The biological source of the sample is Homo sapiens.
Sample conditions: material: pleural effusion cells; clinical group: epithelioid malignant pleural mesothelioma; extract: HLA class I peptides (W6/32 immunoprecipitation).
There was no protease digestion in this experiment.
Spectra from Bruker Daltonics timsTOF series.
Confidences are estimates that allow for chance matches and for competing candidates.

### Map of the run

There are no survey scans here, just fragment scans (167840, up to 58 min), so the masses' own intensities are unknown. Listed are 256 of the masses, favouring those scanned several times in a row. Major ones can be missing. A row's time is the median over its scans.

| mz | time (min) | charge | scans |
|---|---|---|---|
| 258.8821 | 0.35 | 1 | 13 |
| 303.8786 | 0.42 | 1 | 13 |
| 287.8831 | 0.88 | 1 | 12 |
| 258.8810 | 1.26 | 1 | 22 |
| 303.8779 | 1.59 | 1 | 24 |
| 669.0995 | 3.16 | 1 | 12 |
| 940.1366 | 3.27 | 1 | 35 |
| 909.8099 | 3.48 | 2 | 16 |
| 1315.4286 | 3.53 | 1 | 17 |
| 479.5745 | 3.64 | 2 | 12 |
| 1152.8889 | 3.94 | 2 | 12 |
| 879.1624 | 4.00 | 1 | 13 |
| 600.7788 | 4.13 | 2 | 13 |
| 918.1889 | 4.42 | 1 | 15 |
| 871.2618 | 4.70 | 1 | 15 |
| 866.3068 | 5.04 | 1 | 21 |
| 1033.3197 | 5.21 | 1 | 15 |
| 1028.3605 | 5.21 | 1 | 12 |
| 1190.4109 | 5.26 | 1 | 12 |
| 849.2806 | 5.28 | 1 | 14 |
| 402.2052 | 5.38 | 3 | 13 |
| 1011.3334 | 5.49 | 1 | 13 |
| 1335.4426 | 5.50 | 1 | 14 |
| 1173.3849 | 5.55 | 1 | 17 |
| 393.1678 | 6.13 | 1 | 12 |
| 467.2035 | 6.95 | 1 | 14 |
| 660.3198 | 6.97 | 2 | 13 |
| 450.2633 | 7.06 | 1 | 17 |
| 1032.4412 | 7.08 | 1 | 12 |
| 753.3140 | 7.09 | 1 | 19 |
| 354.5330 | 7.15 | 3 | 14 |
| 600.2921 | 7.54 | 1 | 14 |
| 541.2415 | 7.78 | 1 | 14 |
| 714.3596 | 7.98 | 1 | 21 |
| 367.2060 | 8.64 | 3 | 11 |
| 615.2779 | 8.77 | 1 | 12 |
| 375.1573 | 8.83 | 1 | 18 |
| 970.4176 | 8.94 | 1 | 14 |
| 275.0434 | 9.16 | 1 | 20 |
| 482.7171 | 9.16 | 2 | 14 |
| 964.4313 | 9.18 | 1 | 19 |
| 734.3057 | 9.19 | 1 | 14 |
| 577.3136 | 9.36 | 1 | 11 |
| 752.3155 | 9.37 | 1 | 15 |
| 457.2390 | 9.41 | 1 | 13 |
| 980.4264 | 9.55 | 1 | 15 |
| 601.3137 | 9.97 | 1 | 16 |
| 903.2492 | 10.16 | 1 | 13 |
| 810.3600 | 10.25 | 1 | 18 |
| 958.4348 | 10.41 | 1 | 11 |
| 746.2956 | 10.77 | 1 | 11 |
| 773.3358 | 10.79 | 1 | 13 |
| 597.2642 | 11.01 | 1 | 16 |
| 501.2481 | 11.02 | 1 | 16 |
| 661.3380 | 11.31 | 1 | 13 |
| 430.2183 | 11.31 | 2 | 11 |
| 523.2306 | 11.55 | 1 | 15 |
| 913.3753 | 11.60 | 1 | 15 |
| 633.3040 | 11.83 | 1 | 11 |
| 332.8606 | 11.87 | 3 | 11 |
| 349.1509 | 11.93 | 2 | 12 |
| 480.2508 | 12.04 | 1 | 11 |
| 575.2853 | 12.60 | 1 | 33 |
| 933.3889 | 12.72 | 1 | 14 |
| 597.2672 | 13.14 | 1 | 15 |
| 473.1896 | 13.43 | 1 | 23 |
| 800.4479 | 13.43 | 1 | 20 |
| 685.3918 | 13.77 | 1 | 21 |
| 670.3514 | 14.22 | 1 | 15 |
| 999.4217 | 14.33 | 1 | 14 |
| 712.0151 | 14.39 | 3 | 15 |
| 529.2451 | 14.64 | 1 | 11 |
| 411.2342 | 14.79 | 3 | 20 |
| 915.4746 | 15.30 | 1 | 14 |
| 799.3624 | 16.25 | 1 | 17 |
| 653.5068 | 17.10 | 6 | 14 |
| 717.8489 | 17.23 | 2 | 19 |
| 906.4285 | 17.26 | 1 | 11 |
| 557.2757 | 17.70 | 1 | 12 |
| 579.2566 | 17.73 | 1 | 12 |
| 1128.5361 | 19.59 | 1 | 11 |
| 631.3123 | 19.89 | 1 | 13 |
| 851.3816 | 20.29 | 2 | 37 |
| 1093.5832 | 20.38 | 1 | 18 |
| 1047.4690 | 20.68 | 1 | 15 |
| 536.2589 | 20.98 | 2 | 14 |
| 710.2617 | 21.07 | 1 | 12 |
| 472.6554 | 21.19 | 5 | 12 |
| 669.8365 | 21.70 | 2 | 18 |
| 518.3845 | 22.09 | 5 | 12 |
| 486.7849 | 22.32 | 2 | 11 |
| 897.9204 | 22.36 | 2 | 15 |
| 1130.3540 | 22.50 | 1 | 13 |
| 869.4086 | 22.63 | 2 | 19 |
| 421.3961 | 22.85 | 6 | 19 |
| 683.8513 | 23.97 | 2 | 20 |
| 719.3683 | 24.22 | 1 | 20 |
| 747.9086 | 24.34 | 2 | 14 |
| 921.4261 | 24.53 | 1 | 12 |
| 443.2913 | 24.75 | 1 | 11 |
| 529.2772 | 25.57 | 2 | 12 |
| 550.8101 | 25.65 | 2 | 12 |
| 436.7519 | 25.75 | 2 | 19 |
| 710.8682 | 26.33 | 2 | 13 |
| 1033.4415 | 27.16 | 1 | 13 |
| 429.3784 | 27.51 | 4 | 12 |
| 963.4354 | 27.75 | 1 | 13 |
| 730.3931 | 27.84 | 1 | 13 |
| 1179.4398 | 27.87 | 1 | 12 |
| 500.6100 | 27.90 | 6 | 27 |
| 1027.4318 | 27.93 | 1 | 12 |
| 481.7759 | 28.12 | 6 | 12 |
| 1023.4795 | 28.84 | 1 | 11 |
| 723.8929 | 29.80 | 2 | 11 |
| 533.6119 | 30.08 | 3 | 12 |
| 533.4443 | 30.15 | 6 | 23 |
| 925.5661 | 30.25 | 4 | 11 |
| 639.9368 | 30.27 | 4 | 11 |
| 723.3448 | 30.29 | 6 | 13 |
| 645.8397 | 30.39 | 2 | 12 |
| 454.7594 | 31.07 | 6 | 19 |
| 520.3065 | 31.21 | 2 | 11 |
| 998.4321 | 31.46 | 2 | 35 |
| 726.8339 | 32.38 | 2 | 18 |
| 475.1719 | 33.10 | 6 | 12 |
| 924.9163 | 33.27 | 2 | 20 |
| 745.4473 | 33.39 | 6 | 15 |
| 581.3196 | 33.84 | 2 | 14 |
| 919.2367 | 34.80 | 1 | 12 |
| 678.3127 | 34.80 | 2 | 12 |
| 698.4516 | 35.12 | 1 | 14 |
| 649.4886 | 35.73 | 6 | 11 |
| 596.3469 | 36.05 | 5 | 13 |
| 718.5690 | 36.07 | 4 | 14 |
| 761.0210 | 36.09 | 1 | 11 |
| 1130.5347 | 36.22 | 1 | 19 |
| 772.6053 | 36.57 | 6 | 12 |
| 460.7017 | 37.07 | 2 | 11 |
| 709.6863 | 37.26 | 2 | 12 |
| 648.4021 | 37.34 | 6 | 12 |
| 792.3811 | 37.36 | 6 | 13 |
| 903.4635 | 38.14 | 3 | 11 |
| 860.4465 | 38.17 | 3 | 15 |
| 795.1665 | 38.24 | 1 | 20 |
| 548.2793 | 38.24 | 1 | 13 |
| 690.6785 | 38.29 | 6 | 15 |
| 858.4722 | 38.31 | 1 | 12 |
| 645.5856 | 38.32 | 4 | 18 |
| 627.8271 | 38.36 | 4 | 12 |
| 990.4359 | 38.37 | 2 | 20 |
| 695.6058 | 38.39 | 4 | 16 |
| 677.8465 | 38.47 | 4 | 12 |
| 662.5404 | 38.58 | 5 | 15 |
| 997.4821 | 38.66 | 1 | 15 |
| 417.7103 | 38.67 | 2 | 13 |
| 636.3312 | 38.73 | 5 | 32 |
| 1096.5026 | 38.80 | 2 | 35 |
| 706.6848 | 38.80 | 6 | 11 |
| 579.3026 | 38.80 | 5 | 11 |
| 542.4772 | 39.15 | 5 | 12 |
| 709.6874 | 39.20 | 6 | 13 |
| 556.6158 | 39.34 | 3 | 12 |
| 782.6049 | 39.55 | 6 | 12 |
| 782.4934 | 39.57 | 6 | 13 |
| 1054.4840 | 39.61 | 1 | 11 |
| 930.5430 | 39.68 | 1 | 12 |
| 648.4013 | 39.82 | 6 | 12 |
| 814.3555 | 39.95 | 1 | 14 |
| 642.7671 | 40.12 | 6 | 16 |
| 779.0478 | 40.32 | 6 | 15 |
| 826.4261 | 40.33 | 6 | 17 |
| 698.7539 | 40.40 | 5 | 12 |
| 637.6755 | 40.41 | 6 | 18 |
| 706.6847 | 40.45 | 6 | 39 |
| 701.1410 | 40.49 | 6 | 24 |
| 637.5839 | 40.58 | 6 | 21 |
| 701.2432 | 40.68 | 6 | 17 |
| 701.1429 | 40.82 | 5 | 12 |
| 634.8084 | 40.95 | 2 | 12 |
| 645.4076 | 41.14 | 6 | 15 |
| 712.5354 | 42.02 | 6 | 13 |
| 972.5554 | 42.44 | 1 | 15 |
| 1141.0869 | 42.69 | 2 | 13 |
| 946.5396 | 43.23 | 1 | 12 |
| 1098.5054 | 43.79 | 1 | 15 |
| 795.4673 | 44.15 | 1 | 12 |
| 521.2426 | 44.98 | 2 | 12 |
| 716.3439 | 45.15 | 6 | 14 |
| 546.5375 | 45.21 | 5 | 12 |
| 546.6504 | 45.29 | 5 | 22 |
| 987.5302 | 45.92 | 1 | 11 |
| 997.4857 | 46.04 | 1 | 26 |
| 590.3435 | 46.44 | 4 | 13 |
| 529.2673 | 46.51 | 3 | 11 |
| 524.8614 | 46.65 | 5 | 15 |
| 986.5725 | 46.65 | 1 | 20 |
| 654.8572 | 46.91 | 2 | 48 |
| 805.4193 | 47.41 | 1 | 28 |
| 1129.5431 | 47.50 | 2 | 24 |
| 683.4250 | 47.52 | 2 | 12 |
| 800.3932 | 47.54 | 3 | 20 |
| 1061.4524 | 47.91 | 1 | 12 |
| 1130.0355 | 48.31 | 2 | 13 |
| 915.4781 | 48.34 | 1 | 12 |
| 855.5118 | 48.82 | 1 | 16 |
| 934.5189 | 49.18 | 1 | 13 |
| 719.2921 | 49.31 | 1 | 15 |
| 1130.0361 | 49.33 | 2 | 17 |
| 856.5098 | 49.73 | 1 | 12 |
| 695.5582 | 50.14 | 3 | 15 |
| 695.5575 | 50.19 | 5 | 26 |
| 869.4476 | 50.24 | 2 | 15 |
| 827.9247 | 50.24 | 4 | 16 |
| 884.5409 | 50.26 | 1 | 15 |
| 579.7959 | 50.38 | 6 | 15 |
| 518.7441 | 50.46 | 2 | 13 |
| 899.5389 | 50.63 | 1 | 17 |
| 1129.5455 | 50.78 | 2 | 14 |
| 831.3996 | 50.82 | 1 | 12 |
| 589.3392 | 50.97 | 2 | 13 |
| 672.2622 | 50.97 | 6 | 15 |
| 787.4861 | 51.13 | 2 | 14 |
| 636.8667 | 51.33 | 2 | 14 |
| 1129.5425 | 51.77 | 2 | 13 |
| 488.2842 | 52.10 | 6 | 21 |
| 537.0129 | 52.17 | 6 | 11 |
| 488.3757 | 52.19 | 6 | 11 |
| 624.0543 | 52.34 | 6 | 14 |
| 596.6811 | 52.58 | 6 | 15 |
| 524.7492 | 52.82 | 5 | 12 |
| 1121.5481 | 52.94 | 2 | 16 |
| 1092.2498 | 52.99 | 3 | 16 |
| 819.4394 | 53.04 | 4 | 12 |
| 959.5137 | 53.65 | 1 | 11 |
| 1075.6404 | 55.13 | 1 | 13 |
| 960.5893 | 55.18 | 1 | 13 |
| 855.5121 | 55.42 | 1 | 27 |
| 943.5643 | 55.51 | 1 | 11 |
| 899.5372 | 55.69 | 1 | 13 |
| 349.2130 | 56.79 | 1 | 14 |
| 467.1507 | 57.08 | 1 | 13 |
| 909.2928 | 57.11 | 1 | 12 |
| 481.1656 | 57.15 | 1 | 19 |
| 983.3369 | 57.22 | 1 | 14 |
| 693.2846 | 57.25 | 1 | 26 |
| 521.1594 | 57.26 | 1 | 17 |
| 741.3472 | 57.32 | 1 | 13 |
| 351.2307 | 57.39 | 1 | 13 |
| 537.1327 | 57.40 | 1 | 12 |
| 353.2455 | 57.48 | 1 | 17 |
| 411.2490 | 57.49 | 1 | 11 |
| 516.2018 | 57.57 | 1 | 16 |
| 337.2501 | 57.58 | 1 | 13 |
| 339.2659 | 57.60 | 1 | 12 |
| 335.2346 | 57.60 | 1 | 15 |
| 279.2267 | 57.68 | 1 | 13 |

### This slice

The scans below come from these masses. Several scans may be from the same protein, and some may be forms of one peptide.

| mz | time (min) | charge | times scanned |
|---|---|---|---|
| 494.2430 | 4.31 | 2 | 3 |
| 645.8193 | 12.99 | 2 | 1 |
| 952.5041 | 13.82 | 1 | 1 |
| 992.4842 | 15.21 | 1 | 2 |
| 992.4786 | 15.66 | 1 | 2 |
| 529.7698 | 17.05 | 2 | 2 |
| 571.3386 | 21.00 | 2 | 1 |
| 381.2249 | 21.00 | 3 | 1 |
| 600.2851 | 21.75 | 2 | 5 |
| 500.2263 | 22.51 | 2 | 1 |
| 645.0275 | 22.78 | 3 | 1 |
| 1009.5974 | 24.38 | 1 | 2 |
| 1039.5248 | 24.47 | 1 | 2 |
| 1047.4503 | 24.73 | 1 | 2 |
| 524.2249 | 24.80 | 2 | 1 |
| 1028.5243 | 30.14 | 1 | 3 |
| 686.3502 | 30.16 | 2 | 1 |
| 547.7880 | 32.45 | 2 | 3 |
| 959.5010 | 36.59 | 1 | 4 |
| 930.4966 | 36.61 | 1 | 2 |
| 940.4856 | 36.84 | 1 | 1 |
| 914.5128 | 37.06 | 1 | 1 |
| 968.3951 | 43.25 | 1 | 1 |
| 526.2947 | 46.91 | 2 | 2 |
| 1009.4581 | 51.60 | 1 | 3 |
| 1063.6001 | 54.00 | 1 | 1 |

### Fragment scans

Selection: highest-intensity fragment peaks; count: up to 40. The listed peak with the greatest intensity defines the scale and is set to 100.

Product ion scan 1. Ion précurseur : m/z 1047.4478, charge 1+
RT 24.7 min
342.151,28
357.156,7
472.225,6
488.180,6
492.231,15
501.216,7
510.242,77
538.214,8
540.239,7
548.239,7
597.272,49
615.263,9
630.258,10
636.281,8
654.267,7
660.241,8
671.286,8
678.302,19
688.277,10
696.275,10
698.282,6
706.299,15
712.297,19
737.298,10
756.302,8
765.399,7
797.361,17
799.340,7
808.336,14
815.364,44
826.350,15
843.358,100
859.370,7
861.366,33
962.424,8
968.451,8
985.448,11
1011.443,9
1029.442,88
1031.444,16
Candidate peptides:
1. STFDSPAHW (99%)
Source protein: Epidermal growth factor receptor (EGFR, P00533)
Matched peaks: 342.151 y2, 510.242 y4, 597.272 y5, 712.297 y6, 859.370 y7, 538.214 b5, 706.299 b7, 843.358 b8, 492.231 y4-H2O, 688.277 b7-H2O, 678.302 a7, 815.364 a8, 1029.442 precursor-H2O

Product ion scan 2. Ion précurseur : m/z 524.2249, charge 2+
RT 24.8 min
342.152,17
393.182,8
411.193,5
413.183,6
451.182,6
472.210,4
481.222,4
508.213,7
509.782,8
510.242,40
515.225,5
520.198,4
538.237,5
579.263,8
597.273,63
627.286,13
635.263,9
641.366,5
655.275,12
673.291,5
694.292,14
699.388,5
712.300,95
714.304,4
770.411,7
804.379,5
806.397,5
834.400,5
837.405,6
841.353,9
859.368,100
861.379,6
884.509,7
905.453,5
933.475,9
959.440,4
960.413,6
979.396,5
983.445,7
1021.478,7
Same neutral mass as scan 1, at another charge and at about the same time. The peaks in common include that scan's y2, y4, y5, y6 and y7.
Candidate peptides:
1. STFDSPAHW (99%)
Source protein: Epidermal growth factor receptor (EGFR, P00533)
Matched peaks: 342.152 y2, 510.242 y4, 597.273 y5, 712.300 y6, 859.368 y7, 960.413 y8, 451.182 b4, 635.263 b6, 579.263 y5-H2O, 694.292 y6-H2O, 841.353 y7-H2O, 520.198 b5-H2O, 515.225 precursor-H2O++, 393.182 internal-SPAH

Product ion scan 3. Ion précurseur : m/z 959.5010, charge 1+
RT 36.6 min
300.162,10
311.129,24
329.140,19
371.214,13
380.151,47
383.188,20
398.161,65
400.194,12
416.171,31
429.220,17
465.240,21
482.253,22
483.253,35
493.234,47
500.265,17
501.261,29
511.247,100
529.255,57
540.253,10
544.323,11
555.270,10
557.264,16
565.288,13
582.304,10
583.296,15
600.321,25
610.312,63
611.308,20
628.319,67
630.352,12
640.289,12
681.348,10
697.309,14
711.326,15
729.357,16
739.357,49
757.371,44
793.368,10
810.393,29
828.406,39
Candidate peptides:
1. EQASIVEAL (99%)
Source protein: Mesoderm-specific transcript homolog protein (MEST, Q5EB52)
Matched peaks: 544.323 y5, 329.140 b3, 416.171 b4, 529.255 b5, 628.319 b6, 757.371 b7, 828.406 b8, 398.161 b4-H2O, 511.247 b5-H2O, 610.312 b6-H2O, 739.357 b7-H2O, 810.393 b8-H2O, 501.261 a5, 600.321 a6, 729.357 a7, 611.308 b6-H2O isotope

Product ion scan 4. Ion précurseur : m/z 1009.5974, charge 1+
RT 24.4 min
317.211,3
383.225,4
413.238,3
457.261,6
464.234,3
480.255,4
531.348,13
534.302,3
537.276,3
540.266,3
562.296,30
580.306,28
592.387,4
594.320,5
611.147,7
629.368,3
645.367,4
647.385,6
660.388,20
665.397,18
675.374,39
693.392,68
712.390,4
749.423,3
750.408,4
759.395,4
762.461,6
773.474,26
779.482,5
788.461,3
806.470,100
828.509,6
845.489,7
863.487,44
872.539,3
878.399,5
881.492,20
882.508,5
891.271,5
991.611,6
Candidate peptides:
1. HVIETLIGK (99%)
Source protein: T-complex protein 1 subunit epsilon (CCT5, P48643)
Matched peaks: 317.211 y3, 531.348 y5, 660.388 y6, 773.474 y7, 872.539 y8, 580.306 b5, 693.392 b6, 806.470 b7, 863.487 b8, 562.296 b5-H2O, 675.374 b6-H2O, 788.461 b7-H2O, 845.489 b8-H2O, 665.397 a6, 457.261 internal-IETL

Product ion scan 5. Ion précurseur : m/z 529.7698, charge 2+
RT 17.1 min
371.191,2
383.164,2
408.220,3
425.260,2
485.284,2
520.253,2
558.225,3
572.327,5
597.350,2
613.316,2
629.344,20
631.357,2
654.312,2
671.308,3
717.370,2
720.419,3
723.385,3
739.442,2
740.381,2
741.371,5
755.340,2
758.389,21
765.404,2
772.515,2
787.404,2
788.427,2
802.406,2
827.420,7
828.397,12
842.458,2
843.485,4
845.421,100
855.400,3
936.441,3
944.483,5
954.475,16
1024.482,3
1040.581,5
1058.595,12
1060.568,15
Candidate peptides:
1. NVSEGFHLR (99%)
Source protein: Nucleosome-remodeling factor subunit BPTF (BPTF, Q12830)
Matched peaks: 425.260 y3, 572.327 y4, 629.344 y5, 758.389 y6, 845.421 y7, 944.483 y8, 740.381 y6-H2O, 741.371 y6-NH3, 828.397 y7-NH3

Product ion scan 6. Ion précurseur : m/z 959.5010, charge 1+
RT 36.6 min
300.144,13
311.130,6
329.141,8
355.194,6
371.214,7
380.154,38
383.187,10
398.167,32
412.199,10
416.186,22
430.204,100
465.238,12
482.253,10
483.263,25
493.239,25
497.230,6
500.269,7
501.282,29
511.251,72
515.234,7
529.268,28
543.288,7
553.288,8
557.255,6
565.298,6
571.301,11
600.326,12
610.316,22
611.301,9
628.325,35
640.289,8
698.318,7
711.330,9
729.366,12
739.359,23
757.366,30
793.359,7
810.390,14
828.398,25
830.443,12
The same precursor as scan 3 and at about the same time. Recurring here: scan 3's b3, b5, b6, b7 and b8.
Candidate peptides:
1. EQASIVEAL (99%)
Source protein: Mesoderm-specific transcript homolog protein (MEST, Q5EB52)
Matched peaks: 830.443 y8, 329.141 b3, 416.186 b4, 529.268 b5, 628.325 b6, 757.366 b7, 828.398 b8, 398.167 b4-H2O, 511.251 b5-H2O, 610.316 b6-H2O, 611.301 b6-NH3, 739.359 b7-H2O, 810.390 b8-H2O, 600.326 a6, 729.366 a7

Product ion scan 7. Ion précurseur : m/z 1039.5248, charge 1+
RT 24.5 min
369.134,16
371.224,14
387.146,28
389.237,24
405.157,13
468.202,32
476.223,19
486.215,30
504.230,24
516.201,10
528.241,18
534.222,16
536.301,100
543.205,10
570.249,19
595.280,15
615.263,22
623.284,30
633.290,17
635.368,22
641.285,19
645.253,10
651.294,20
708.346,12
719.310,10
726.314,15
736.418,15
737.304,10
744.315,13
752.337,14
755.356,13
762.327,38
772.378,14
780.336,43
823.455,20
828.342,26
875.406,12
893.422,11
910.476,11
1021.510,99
Candidate peptides:
1. ESSTVFELK (99%)
Source protein: Elongin-B (ELOB, Q15370)
Matched peaks: 389.237 y3, 536.301 y4, 635.368 y5, 736.418 y6, 823.455 y7, 910.476 y8, 405.157 b4, 504.230 b5, 651.294 b6, 780.336 b7, 893.422 b8, 371.224 y3-H2O, 387.146 b4-H2O, 486.215 b5-H2O, 633.290 b6-H2O, 762.327 b7-H2O, 875.406 b8-H2O, 752.337 a7, 1021.510 precursor-H2O

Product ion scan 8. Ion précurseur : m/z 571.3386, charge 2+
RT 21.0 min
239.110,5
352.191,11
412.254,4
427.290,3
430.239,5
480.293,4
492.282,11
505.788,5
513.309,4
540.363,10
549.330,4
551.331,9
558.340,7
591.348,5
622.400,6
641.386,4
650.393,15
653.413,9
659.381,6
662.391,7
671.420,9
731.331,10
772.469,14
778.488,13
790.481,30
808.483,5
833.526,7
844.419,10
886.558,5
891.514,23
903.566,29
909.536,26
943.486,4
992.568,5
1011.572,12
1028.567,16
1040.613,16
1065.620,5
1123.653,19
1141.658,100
Candidate peptides:
1. THLKAVKMTL (99%)
Source protein: Small nuclear ribonucleoprotein Sm D1 (SNRPD1, P62314)
Matched peaks: 492.282 y4, 591.348 y5, 662.391 y6, 790.481 y7, 903.566 y8, 1040.613 y9, 239.110 b2, 352.191 b3, 480.293 b4, 551.331 b5, 650.393 b6, 778.488 b7, 909.536 b8, 505.788 b9++, 772.469 y7-H2O, 886.558 y8-NH3, 891.514 b8-H2O, 992.568 b9-H2O, 622.400 a6, 1141.658 precursor, 430.239 internal-AVKM

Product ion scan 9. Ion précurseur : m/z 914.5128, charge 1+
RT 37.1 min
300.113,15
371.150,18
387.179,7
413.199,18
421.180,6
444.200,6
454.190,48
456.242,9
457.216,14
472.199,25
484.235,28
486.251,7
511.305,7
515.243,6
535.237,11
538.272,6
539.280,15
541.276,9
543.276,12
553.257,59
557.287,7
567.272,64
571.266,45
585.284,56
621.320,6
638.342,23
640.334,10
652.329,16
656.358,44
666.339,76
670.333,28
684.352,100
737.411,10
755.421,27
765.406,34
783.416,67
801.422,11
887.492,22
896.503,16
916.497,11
Candidate peptides:
1. LPSDATVVL (99%)
Source protein: Lysosome-associated membrane glycoprotein 1 (LAMP1, P11279)
Matched peaks: 801.422 y8, 413.199 b4, 484.235 b5, 585.284 b6, 684.352 b7, 783.416 b8, 567.272 b6-H2O, 666.339 b7-H2O, 765.406 b8-H2O, 456.242 a5, 557.287 a6, 656.358 a7, 755.421 a8, 896.503 precursor-H2O, 300.113 internal-PSD, 371.150 internal-PSDA, 387.179 internal-DATV, 472.199 internal-PSDAT, 571.266 internal-PSDATV

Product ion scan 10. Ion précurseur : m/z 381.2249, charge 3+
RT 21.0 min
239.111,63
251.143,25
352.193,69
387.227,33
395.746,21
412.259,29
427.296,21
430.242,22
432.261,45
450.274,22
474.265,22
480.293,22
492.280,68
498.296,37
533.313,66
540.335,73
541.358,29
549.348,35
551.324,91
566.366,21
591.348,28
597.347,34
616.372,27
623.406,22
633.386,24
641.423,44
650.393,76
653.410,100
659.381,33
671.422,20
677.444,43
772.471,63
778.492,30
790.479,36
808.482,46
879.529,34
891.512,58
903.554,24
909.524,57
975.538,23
The same neutral mass as scan 8, in a different charge state and at about the same time. Recurring here: that scan's b5, b6, b7, b8, y4, y5, y7 and y8.
Candidate peptides:
1. THLKAVKMTL (99%)
Source protein: Small nuclear ribonucleoprotein Sm D1 (SNRPD1, P62314)
Matched peaks: 492.280 y4, 591.348 y5, 790.479 y7, 395.746 y7++, 903.554 y8, 239.111 b2, 352.193 b3, 480.293 b4, 551.324 b5, 650.393 b6, 778.492 b7, 909.524 b8, 474.265 y4-H2O, 772.471 y7-H2O, 387.227 y7-NH3++, 533.313 b5-H2O, 891.512 b8-H2O, 251.143 internal-HL, 427.296 internal-KAVK, 430.242 internal-AVKM, 450.274 internal-HLKA

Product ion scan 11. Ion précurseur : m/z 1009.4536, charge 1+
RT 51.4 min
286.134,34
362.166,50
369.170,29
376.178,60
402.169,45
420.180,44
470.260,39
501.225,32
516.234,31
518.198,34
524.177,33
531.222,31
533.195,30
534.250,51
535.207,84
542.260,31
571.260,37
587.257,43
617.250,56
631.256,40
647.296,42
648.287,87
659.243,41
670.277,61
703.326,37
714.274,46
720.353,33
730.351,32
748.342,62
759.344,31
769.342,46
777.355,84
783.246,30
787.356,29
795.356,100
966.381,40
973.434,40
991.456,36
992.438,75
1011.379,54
Candidate peptides:
1. DVFLDGTGW (99%)
Source protein: Late secretory pathway protein AVL9 homolog (AVL9, Q8NBF6)
Matched peaks: 420.180 y4, 535.207 y5, 648.287 y6, 795.356 y7, 362.166 b3, 647.296 b6, 748.342 b7, 402.169 y4-H2O, 777.355 y7-H2O, 787.356 b8-H2O, 720.353 a7, 286.134 internal-LDG, 376.178 internal-FLD

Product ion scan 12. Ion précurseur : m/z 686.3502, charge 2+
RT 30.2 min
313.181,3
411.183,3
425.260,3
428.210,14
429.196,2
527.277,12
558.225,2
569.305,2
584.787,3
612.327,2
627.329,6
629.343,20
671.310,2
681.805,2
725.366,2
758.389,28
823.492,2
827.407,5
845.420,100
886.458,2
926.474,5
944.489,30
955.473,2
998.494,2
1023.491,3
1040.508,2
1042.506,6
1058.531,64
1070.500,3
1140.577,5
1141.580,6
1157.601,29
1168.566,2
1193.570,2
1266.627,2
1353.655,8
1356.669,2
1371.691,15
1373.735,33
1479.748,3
Relative to scan 5, the neutral mass is about 313.16 Da heavier. Recurring here: scan 5's y3, y5, y6, y7 and y8.
Candidate peptides:
1. DVVNVSEGFHLR (99%)
Source protein: Nucleosome-remodeling factor subunit BPTF (BPTF, Q12830)
Matched peaks: 425.260 y3, 629.343 y5, 758.389 y6, 845.420 y7, 944.489 y8, 1058.531 y9, 1157.601 y10, 428.210 b4, 527.277 b5, 612.327 y5-NH3, 827.407 y7-H2O, 926.474 y8-H2O, 1040.508 y9-H2O, 1140.577 y10-NH3, 411.183 b4-NH3, 1371.691 precursor, 313.181 internal-VVN, 1141.580 y10-NH3 isotope

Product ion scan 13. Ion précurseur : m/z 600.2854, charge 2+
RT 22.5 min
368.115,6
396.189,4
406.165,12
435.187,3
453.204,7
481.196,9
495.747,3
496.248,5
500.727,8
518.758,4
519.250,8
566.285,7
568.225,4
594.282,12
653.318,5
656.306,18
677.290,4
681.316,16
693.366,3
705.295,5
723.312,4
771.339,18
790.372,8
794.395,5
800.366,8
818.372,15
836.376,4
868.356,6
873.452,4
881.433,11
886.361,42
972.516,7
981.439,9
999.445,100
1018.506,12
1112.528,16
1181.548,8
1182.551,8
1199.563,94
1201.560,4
Candidate peptides:
1. SILDDHISHY (99%)
Source protein: Mesoderm-specific transcript homolog protein (MEST, Q5EB52)
Matched peaks: 406.165 y3, 519.250 y4, 656.306 y5, 771.339 y6, 886.361 y7, 999.445 y8, 1112.528 y9, 681.316 b6, 794.395 b7, 881.433 b8, 1018.506 b9, 868.356 y7-H2O, 981.439 y8-H2O, 653.318 a6, 1199.563 precursor, 368.115 internal-DDH, 453.204 internal-DHIS, 481.196 internal-LDDH

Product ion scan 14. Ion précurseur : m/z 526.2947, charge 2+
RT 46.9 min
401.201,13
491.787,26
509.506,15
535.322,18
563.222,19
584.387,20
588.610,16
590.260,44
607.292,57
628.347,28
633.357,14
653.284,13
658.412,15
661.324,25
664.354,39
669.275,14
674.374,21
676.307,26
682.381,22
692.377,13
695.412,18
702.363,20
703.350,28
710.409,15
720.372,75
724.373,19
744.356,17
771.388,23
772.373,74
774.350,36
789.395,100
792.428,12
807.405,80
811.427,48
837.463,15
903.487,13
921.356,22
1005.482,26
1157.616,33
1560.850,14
Candidate peptides:
1. QHNNLLSIL (90%)
Source protein: Protein phosphatase 3 catalytic subunit alpha (PPP3CA, Q08209)
Matched peaks: 607.292 b5, 720.372 b6, 807.405 b7, 590.260 b5-NH3, 702.363 b6-H2O, 703.350 b6-NH3, 789.395 b7-H2O, 903.487 b8-NH3, 692.377 a6

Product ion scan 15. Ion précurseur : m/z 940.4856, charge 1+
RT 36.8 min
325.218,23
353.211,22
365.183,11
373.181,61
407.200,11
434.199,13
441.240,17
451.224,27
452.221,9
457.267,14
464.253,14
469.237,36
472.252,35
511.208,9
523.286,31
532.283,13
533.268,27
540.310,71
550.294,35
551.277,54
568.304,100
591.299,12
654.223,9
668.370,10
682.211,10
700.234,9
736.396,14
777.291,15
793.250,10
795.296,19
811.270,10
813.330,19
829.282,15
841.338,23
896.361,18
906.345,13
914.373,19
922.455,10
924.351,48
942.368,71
Candidate peptides:
1. SQGPVVPAW (99%)
Source protein: Forkhead box protein P3 (FOXP3, Q9BZS1)
Matched peaks: 373.181 y3, 472.252 y4, 668.370 y6, 469.237 b5, 568.304 b6, 736.396 b8, 451.224 b5-H2O, 550.294 b6-H2O, 551.277 b6-NH3, 441.240 a5, 540.310 a6, 353.211 internal-GPVV, 452.221 b5-H2O isotope

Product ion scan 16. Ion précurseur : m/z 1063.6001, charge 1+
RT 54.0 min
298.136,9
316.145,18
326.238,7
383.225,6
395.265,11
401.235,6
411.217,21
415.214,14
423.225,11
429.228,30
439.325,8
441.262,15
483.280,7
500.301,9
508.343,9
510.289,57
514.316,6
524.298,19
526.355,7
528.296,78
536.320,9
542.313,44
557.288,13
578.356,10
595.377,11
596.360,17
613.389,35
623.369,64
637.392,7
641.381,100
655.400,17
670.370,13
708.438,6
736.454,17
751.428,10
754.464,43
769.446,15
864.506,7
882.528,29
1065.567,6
Candidate peptides:
1. LVIDSLLQY (99%)
Source protein: Mesoderm-specific transcript homolog protein (MEST, Q5EB52)
Matched peaks: 423.225 y3, 536.320 y4, 326.238 b3, 441.262 b4, 528.296 b5, 641.381 b6, 754.464 b7, 882.528 b8, 510.289 b5-H2O, 623.369 b6-H2O, 736.454 b7-H2O, 864.506 b8-H2O, 500.301 a5, 613.389 a6, 298.136 internal-IDS-H2O, 316.145 internal-IDS, 415.214 internal-VIDS, 429.228 internal-IDSL

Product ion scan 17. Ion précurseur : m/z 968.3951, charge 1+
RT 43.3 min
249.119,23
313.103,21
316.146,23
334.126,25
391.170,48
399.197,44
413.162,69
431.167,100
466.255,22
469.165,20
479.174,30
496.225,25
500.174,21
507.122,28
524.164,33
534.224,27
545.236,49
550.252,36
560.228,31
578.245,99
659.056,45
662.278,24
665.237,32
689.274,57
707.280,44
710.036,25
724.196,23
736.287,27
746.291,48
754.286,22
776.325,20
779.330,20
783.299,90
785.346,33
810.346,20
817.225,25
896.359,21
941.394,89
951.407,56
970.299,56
Candidate peptides:
1. DVTDFEGW (95%)
Source protein: Galectin-3-binding protein (LGALS3BP, Q08380)
Matched peaks: 391.170 y3, 754.286 y6, 316.146 b3, 431.167 b4, 578.245 b5, 707.280 b6, 736.287 y6-H2O, 413.162 b4-H2O, 560.228 b5-H2O, 689.274 b6-H2O, 746.291 b7-H2O, 550.252 a5, 951.407 precursor-NH3

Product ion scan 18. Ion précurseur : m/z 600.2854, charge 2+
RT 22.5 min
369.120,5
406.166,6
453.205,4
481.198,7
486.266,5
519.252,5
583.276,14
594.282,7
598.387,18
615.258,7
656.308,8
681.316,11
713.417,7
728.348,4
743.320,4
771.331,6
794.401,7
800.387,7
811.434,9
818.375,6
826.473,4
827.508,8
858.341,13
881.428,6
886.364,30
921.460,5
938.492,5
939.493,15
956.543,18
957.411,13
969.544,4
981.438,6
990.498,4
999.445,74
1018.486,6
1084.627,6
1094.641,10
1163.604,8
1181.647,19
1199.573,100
The same precursor as scan 13 and at about the same time. Shared peaks include scan 13's b8, b9, y3, y4, y5, y6, y7 and y8.
Candidate peptides:
1. SILDDHISHY (99%)
Source protein: Mesoderm-specific transcript homolog protein (MEST, Q5EB52)
Matched peaks: 406.166 y3, 519.252 y4, 656.308 y5, 771.331 y6, 886.364 y7, 999.445 y8, 681.316 b6, 794.401 b7, 881.428 b8, 1018.486 b9, 981.438 y8-H2O, 990.498 a9, 1199.573 precursor, 453.205 internal-DHIS, 481.198 internal-LDDH

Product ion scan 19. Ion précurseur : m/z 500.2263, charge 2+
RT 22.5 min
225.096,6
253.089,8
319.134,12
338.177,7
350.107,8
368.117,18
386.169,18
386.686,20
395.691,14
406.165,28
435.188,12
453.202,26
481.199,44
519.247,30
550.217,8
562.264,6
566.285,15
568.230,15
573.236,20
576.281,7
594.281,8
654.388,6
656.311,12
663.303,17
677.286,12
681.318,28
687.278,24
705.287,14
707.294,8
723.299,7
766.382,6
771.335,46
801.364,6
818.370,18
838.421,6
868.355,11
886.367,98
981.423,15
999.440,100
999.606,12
Compared with scan 13, the neutral mass is about 200.12 Da lighter. The peaks in common include that scan's y3, y4, y5, y6 and y7. Shifted by that mass: that scan's b6 to 481.199 (b4 here), b7 to 594.281 (b5 here), b8 to 681.318 (b6 here), b9 to 818.370 (b7 here).
Candidate peptides:
1. LDDHISHY (99%)
Source protein: Mesoderm-specific transcript homolog protein (MEST, Q5EB52)
Matched peaks: 319.134 y2, 406.165 y3, 519.247 y4, 656.311 y5, 771.335 y6, 386.169 y6++, 886.367 y7, 481.199 b4, 594.281 b5, 681.318 b6, 818.370 b7, 868.355 y7-H2O, 576.281 b5-H2O, 663.303 b6-H2O, 453.202 a4, 566.285 a5, 999.440 precursor, 225.096 internal-SH, 253.089 internal-DH, 338.177 internal-HIS, 368.117 internal-DDH

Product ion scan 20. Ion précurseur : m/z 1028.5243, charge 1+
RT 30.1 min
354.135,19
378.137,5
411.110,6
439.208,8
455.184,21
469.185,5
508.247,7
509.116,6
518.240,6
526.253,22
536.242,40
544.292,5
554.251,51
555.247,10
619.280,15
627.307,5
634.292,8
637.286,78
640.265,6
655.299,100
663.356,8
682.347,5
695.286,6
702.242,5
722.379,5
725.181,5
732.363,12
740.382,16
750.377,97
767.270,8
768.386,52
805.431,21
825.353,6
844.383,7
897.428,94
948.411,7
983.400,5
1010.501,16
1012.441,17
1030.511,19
Candidate peptides:
1. SHETVTIEL (99%)
Source protein: Small nuclear ribonucleoprotein Sm D1 (SNRPD1, P62314)
Matched peaks: 354.135 b3, 455.184 b4, 554.251 b5, 655.299 b6, 768.386 b7, 897.428 b8, 536.242 b5-H2O, 637.286 b6-H2O, 750.377 b7-H2O, 526.253 a5, 627.307 a6, 740.382 a7, 1010.501 precursor-H2O, 555.247 b5 isotope

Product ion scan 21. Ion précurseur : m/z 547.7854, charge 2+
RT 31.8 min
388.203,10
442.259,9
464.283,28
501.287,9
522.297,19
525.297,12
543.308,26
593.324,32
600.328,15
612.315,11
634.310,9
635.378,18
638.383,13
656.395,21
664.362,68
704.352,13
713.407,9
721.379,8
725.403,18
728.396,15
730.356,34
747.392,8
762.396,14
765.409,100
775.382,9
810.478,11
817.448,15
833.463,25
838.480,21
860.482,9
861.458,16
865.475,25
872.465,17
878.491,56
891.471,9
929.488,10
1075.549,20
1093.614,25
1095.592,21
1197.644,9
Candidate peptides:
1. SELTAEKLGF (99%)
Source protein: T-complex protein 1 subunit epsilon (CCT5, P48643)
Matched peaks: 464.283 y4, 593.324 y5, 664.362 y6, 765.409 y7, 878.491 y8, 872.465 b8, 929.488 b9, 747.392 y7-H2O, 860.482 y8-H2O, 861.458 y8-NH3, 442.259 internal-AEKL

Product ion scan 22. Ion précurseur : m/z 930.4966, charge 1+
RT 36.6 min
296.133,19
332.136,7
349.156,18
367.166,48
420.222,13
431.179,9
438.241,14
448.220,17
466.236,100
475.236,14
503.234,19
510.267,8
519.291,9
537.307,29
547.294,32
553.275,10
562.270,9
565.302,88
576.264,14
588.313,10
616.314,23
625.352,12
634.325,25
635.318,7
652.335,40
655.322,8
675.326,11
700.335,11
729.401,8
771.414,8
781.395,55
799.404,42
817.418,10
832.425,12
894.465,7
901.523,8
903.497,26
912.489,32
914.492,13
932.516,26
Candidate peptides:
1. GHTAVVSFL (99%)
Source protein: Cyclin-dependent kinase 4 inhibitor D (CDKN2D, P55273)
Matched peaks: 296.133 b3, 367.166 b4, 466.236 b5, 565.302 b6, 652.335 b7, 799.404 b8, 349.156 b4-H2O, 448.220 b5-H2O, 547.294 b6-H2O, 634.325 b7-H2O, 781.395 b8-H2O, 438.241 a5, 537.307 a6, 771.414 a8, 912.489 precursor-H2O, 635.318 b7-H2O isotope

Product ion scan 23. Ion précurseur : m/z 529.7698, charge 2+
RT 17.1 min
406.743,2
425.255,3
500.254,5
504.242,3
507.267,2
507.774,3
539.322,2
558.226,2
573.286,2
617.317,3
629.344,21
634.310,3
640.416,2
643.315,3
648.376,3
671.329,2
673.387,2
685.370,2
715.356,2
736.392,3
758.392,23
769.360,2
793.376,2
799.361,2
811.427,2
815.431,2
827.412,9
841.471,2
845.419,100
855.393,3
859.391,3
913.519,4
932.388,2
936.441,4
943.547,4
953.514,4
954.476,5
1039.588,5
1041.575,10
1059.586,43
Same precursor as scan 5 and at about the same time. Recurring here: that scan's y3, y5, y6 and y7.
Candidate peptides:
1. NVSEGFHLR (98%)
Source protein: Nucleosome-remodeling factor subunit BPTF (BPTF, Q12830)
Matched peaks: 425.255 y3, 629.344 y5, 758.392 y6, 845.419 y7, 827.412 y7-H2O

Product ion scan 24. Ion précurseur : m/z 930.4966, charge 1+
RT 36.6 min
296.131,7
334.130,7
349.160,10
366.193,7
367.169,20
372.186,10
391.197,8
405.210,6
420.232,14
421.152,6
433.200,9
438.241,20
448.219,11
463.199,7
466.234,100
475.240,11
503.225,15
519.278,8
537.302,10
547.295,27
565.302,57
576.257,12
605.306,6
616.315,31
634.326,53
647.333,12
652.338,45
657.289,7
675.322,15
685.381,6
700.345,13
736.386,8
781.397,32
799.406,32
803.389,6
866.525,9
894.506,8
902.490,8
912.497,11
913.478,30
The same precursor as scan 22 and at about the same time. Recurring here: that scan's b3, b4, b5, b6, b7 and b8.
Candidate peptides:
1. GHTAVVSFL (99%)
Source protein: Cyclin-dependent kinase 4 inhibitor D (CDKN2D, P55273)
Matched peaks: 366.193 y3, 296.131 b3, 367.169 b4, 466.234 b5, 565.302 b6, 652.338 b7, 799.406 b8, 349.160 b4-H2O, 448.219 b5-H2O, 547.295 b6-H2O, 634.326 b7-H2O, 781.397 b8-H2O, 438.241 a5, 537.302 a6, 912.497 precursor-H2O, 913.478 precursor-NH3

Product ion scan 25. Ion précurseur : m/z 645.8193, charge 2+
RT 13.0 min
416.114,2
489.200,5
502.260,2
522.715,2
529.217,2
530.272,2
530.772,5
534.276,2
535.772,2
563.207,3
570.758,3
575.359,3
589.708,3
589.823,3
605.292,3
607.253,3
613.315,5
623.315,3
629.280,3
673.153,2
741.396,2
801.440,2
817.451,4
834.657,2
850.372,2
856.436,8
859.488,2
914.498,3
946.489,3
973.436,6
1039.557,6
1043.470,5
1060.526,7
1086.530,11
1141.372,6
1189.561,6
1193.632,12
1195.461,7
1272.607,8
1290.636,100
Candidate peptides:
1. TENENEKKIW (95%)
Source protein: Nucleosome-remodeling factor subunit BPTF (BPTF, Q12830)
Matched peaks: 817.451 y6, 946.489 y7, 1060.526 y8, 530.772 y8++, 1189.561 y9, 973.436 b8, 1086.530 b9

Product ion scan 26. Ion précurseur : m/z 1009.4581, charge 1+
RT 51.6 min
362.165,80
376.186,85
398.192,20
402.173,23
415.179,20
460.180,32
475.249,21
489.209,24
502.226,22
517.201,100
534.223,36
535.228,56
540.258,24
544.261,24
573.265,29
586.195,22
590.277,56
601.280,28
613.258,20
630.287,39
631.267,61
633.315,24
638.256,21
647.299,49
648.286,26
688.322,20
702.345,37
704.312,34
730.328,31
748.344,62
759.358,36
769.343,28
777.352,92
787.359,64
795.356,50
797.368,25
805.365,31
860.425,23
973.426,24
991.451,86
The same precursor as scan 11 and at about the same time. Recurring here: that scan's b3, b6, b7, y6 and y7.
Candidate peptides:
1. DVFLDGTGW (99%)
Source protein: Late secretory pathway protein AVL9 homolog (AVL9, Q8NBF6)
Matched peaks: 648.286 y6, 795.356 y7, 362.165 b3, 475.249 b4, 590.277 b5, 647.299 b6, 748.344 b7, 805.365 b8, 402.173 y4-H2O, 517.201 y5-H2O, 630.287 y6-H2O, 777.352 y7-H2O, 730.328 b7-H2O, 787.359 b8-H2O, 991.451 precursor-H2O, 376.186 internal-FLD

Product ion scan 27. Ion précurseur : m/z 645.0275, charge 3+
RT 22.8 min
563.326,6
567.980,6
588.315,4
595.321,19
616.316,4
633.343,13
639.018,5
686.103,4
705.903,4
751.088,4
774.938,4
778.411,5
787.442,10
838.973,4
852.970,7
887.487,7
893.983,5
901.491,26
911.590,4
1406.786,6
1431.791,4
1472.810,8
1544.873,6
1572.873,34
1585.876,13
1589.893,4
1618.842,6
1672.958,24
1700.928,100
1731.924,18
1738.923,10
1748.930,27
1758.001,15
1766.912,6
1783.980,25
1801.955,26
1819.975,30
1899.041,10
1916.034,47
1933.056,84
Candidate peptides:
1. AYIVSRPLAALNTFGNLL (45%)
2. IAYLVGRKRSHAGYQTI (30%)
3. something else (25%)
More than one peptide fits the precursor and some of the fragments.
Matched peaks (best match): 563.326 y5, 778.411 y7, 1585.876 y15, 787.442 b7, 1801.955 b17, 901.491 b17++, 1783.980 b17-H2O, 639.018 precursor-H2O+++, 1933.056 precursor

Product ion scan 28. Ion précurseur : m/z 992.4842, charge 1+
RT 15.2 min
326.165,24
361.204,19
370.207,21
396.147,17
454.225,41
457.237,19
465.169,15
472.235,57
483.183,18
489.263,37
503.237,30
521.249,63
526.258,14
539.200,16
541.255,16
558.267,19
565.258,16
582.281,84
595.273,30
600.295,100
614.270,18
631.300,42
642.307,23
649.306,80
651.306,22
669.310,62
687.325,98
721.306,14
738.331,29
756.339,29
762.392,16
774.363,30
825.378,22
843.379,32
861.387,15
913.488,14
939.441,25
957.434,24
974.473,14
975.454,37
Candidate peptides:
1. ETIQQSSSL (99%)
Source protein: Protein PRRC2C (PRRC2C, Q9Y520)
Matched peaks: 521.249 y5, 649.306 y6, 762.392 y7, 472.235 b4, 600.295 b5, 687.325 b6, 774.363 b7, 861.387 b8, 503.237 y5-H2O, 631.300 y6-H2O, 454.225 b4-H2O, 582.281 b5-H2O, 669.310 b6-H2O, 756.339 b7-H2O, 843.379 b8-H2O, 974.473 precursor-H2O, 975.454 precursor-NH3, 370.207 internal-IQQ, 457.237 internal-IQQS

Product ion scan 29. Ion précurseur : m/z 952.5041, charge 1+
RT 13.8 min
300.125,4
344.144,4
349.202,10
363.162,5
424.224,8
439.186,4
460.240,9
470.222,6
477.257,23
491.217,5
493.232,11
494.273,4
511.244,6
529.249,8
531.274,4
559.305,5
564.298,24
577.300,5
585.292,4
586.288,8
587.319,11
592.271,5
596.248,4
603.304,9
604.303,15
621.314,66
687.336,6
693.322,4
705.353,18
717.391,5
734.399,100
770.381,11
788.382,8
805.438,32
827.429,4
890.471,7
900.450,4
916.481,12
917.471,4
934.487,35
Candidate peptides:
1. FAIGSQTTK (99%)
Source protein: PEST proteolytic signal-containing nuclear protein (PCNP, Q8WW12)
Matched peaks: 349.202 y3, 477.257 y4, 564.298 y5, 621.314 y6, 734.399 y7, 805.438 y8, 604.303 b6, 705.353 b7, 460.240 y4-NH3, 603.304 y6-H2O, 586.288 b6-H2O, 687.336 b7-H2O, 788.382 b8-H2O, 934.487 precursor-H2O

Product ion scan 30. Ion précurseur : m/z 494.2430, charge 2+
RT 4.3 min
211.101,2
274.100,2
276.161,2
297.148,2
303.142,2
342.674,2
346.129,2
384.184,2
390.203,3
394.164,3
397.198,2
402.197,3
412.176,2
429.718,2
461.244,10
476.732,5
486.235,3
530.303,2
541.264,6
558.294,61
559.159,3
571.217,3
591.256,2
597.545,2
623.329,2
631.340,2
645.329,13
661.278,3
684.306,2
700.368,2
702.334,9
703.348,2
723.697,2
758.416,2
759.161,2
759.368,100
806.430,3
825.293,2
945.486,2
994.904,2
Candidate peptides:
1. EVGGSPANTR (99%)
Source protein: Protein phosphatase 3 catalytic subunit alpha (PPP3CA, Q08209) (or a close relative)
Matched peaks: 276.161 y2, 390.203 y3, 461.244 y4, 558.294 y5, 645.329 y6, 702.334 y7, 759.368 y8, 429.718 y9++, 541.264 y5-NH3, 342.674 y7-H2O++, 211.101 b2-H2O, 412.176 b5-H2O, 384.184 internal-PANT, 703.348 y7 isotope

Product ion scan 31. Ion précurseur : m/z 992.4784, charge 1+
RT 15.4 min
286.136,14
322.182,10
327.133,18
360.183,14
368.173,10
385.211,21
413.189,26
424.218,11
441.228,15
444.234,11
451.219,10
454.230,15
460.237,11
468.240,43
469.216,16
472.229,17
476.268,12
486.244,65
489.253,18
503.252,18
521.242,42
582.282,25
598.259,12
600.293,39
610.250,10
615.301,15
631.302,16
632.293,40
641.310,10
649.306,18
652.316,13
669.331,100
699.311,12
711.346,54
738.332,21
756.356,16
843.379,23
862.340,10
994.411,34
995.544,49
Same precursor as scan 28 and at about the same time. Shared peaks include that scan's b4, b5, y5 and y6.
Candidate peptides:
1. ETIQQSSSL (90%)
Source protein: Protein PRRC2C (PRRC2C, Q9Y520)
Matched peaks: 521.242 y5, 649.306 y6, 472.229 b4, 600.293 b5, 503.252 y5-H2O, 631.302 y6-H2O, 632.293 y6-NH3, 454.230 b4-H2O, 582.282 b5-H2O, 669.331 b6-H2O, 756.356 b7-H2O, 843.379 b8-H2O

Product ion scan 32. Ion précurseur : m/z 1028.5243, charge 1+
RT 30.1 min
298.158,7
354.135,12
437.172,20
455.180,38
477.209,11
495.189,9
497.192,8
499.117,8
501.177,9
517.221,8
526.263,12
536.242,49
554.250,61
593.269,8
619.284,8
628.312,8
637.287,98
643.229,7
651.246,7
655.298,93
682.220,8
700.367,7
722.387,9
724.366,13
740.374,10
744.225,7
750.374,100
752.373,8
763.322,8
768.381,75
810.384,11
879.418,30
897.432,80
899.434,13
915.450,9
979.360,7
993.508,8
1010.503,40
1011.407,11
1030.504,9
The same precursor as scan 20 and at about the same time. Shared peaks include scan 20's b3, b4, b5, b6, b7 and b8.
Candidate peptides:
1. SHETVTIEL (99%)
Source protein: Small nuclear ribonucleoprotein Sm D1 (SNRPD1, P62314)
Matched peaks: 354.135 b3, 455.180 b4, 554.250 b5, 655.298 b6, 768.381 b7, 897.432 b8, 437.172 b4-H2O, 536.242 b5-H2O, 637.287 b6-H2O, 750.374 b7-H2O, 879.418 b8-H2O, 526.263 a5, 1010.503 precursor-H2O

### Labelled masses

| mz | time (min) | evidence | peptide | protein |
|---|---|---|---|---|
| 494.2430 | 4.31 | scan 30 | EVGGSPANTR | PPP3CA (or a close relative) |
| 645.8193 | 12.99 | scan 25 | TENENEKKIW | BPTF |
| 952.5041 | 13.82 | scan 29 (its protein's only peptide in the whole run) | FAIGSQTTK | PCNP (rests on one peptide) |
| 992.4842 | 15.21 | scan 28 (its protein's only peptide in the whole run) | ETIQQSSSL | PRRC2C (rests on one peptide) |
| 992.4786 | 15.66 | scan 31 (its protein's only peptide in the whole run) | ETIQQSSSL | PRRC2C (rests on one peptide) |
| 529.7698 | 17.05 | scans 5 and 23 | NVSEGFHLR | BPTF |
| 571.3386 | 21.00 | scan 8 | THLKAVKMTL | SNRPD1 |
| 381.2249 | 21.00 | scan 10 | THLKAVKMTL | SNRPD1 |
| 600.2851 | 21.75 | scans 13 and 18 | SILDDHISHY | MEST |
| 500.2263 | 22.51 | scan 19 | LDDHISHY | MEST |
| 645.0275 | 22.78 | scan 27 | AYIVSRPLAALNTFGNLL (only a guess) | - |
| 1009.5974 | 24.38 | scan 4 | HVIETLIGK | CCT5 |
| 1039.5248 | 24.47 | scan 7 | ESSTVFELK | ELOB |
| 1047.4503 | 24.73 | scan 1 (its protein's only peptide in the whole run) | STFDSPAHW | EGFR (rests on one peptide) |
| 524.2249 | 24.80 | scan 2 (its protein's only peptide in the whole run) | STFDSPAHW | EGFR (rests on one peptide) |
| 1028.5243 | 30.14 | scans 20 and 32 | SHETVTIEL | SNRPD1 |
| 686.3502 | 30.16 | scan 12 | DVVNVSEGFHLR | BPTF |
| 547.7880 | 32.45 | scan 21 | SELTAEKLGF | CCT5 |
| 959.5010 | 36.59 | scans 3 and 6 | EQASIVEAL | MEST |
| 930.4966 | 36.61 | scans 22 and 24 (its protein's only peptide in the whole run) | GHTAVVSFL | CDKN2D (rests on one peptide) |
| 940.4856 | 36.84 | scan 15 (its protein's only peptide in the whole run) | SQGPVVPAW | FOXP3 (rests on one peptide) |
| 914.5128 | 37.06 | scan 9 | LPSDATVVL | LAMP1 |
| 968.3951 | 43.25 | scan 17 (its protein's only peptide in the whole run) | DVTDFEGW | LGALS3BP (rests on one peptide) |
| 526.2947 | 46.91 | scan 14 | QHNNLLSIL | PPP3CA |
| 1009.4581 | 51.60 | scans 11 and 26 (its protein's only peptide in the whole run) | DVFLDGTGW | AVL9 (rests on one peptide) |
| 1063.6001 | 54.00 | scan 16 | LVIDSLLQY | MEST |

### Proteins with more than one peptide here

- Scans 3, 6, 13, 16, 18 and 19: 4 peptides of Mesoderm-specific transcript homolog protein (MEST, Q5EB52). These scans cover residues 122-130, 246-254 and 306-315 of its 335 residues.
- Scans 4 and 21: 2 peptides of T-complex protein 1 subunit epsilon (CCT5, P48643). These scans cover residues 346-355 and 505-513 of its 541 residues.
- Scans 5, 12, 23 and 25: 3 peptides of Nucleosome-remodeling factor subunit BPTF (BPTF, Q12830). These scans cover residues 483-492 and 1163-1174 of its 3046 residues.
- Scans 8, 10, 20 and 32: 2 peptides of Small nuclear ribonucleoprotein Sm D1 (SNRPD1, P62314). These scans cover residues 11-19 and 38-47 of its 119 residues.
- Scans 14 and 30: 2 peptides of Protein phosphatase 3 catalytic subunit alpha (PPP3CA, Q08209). These scans cover residues 103-112 and 270-278 of its 521 residues. 1 of the peptides could also come from a close relative.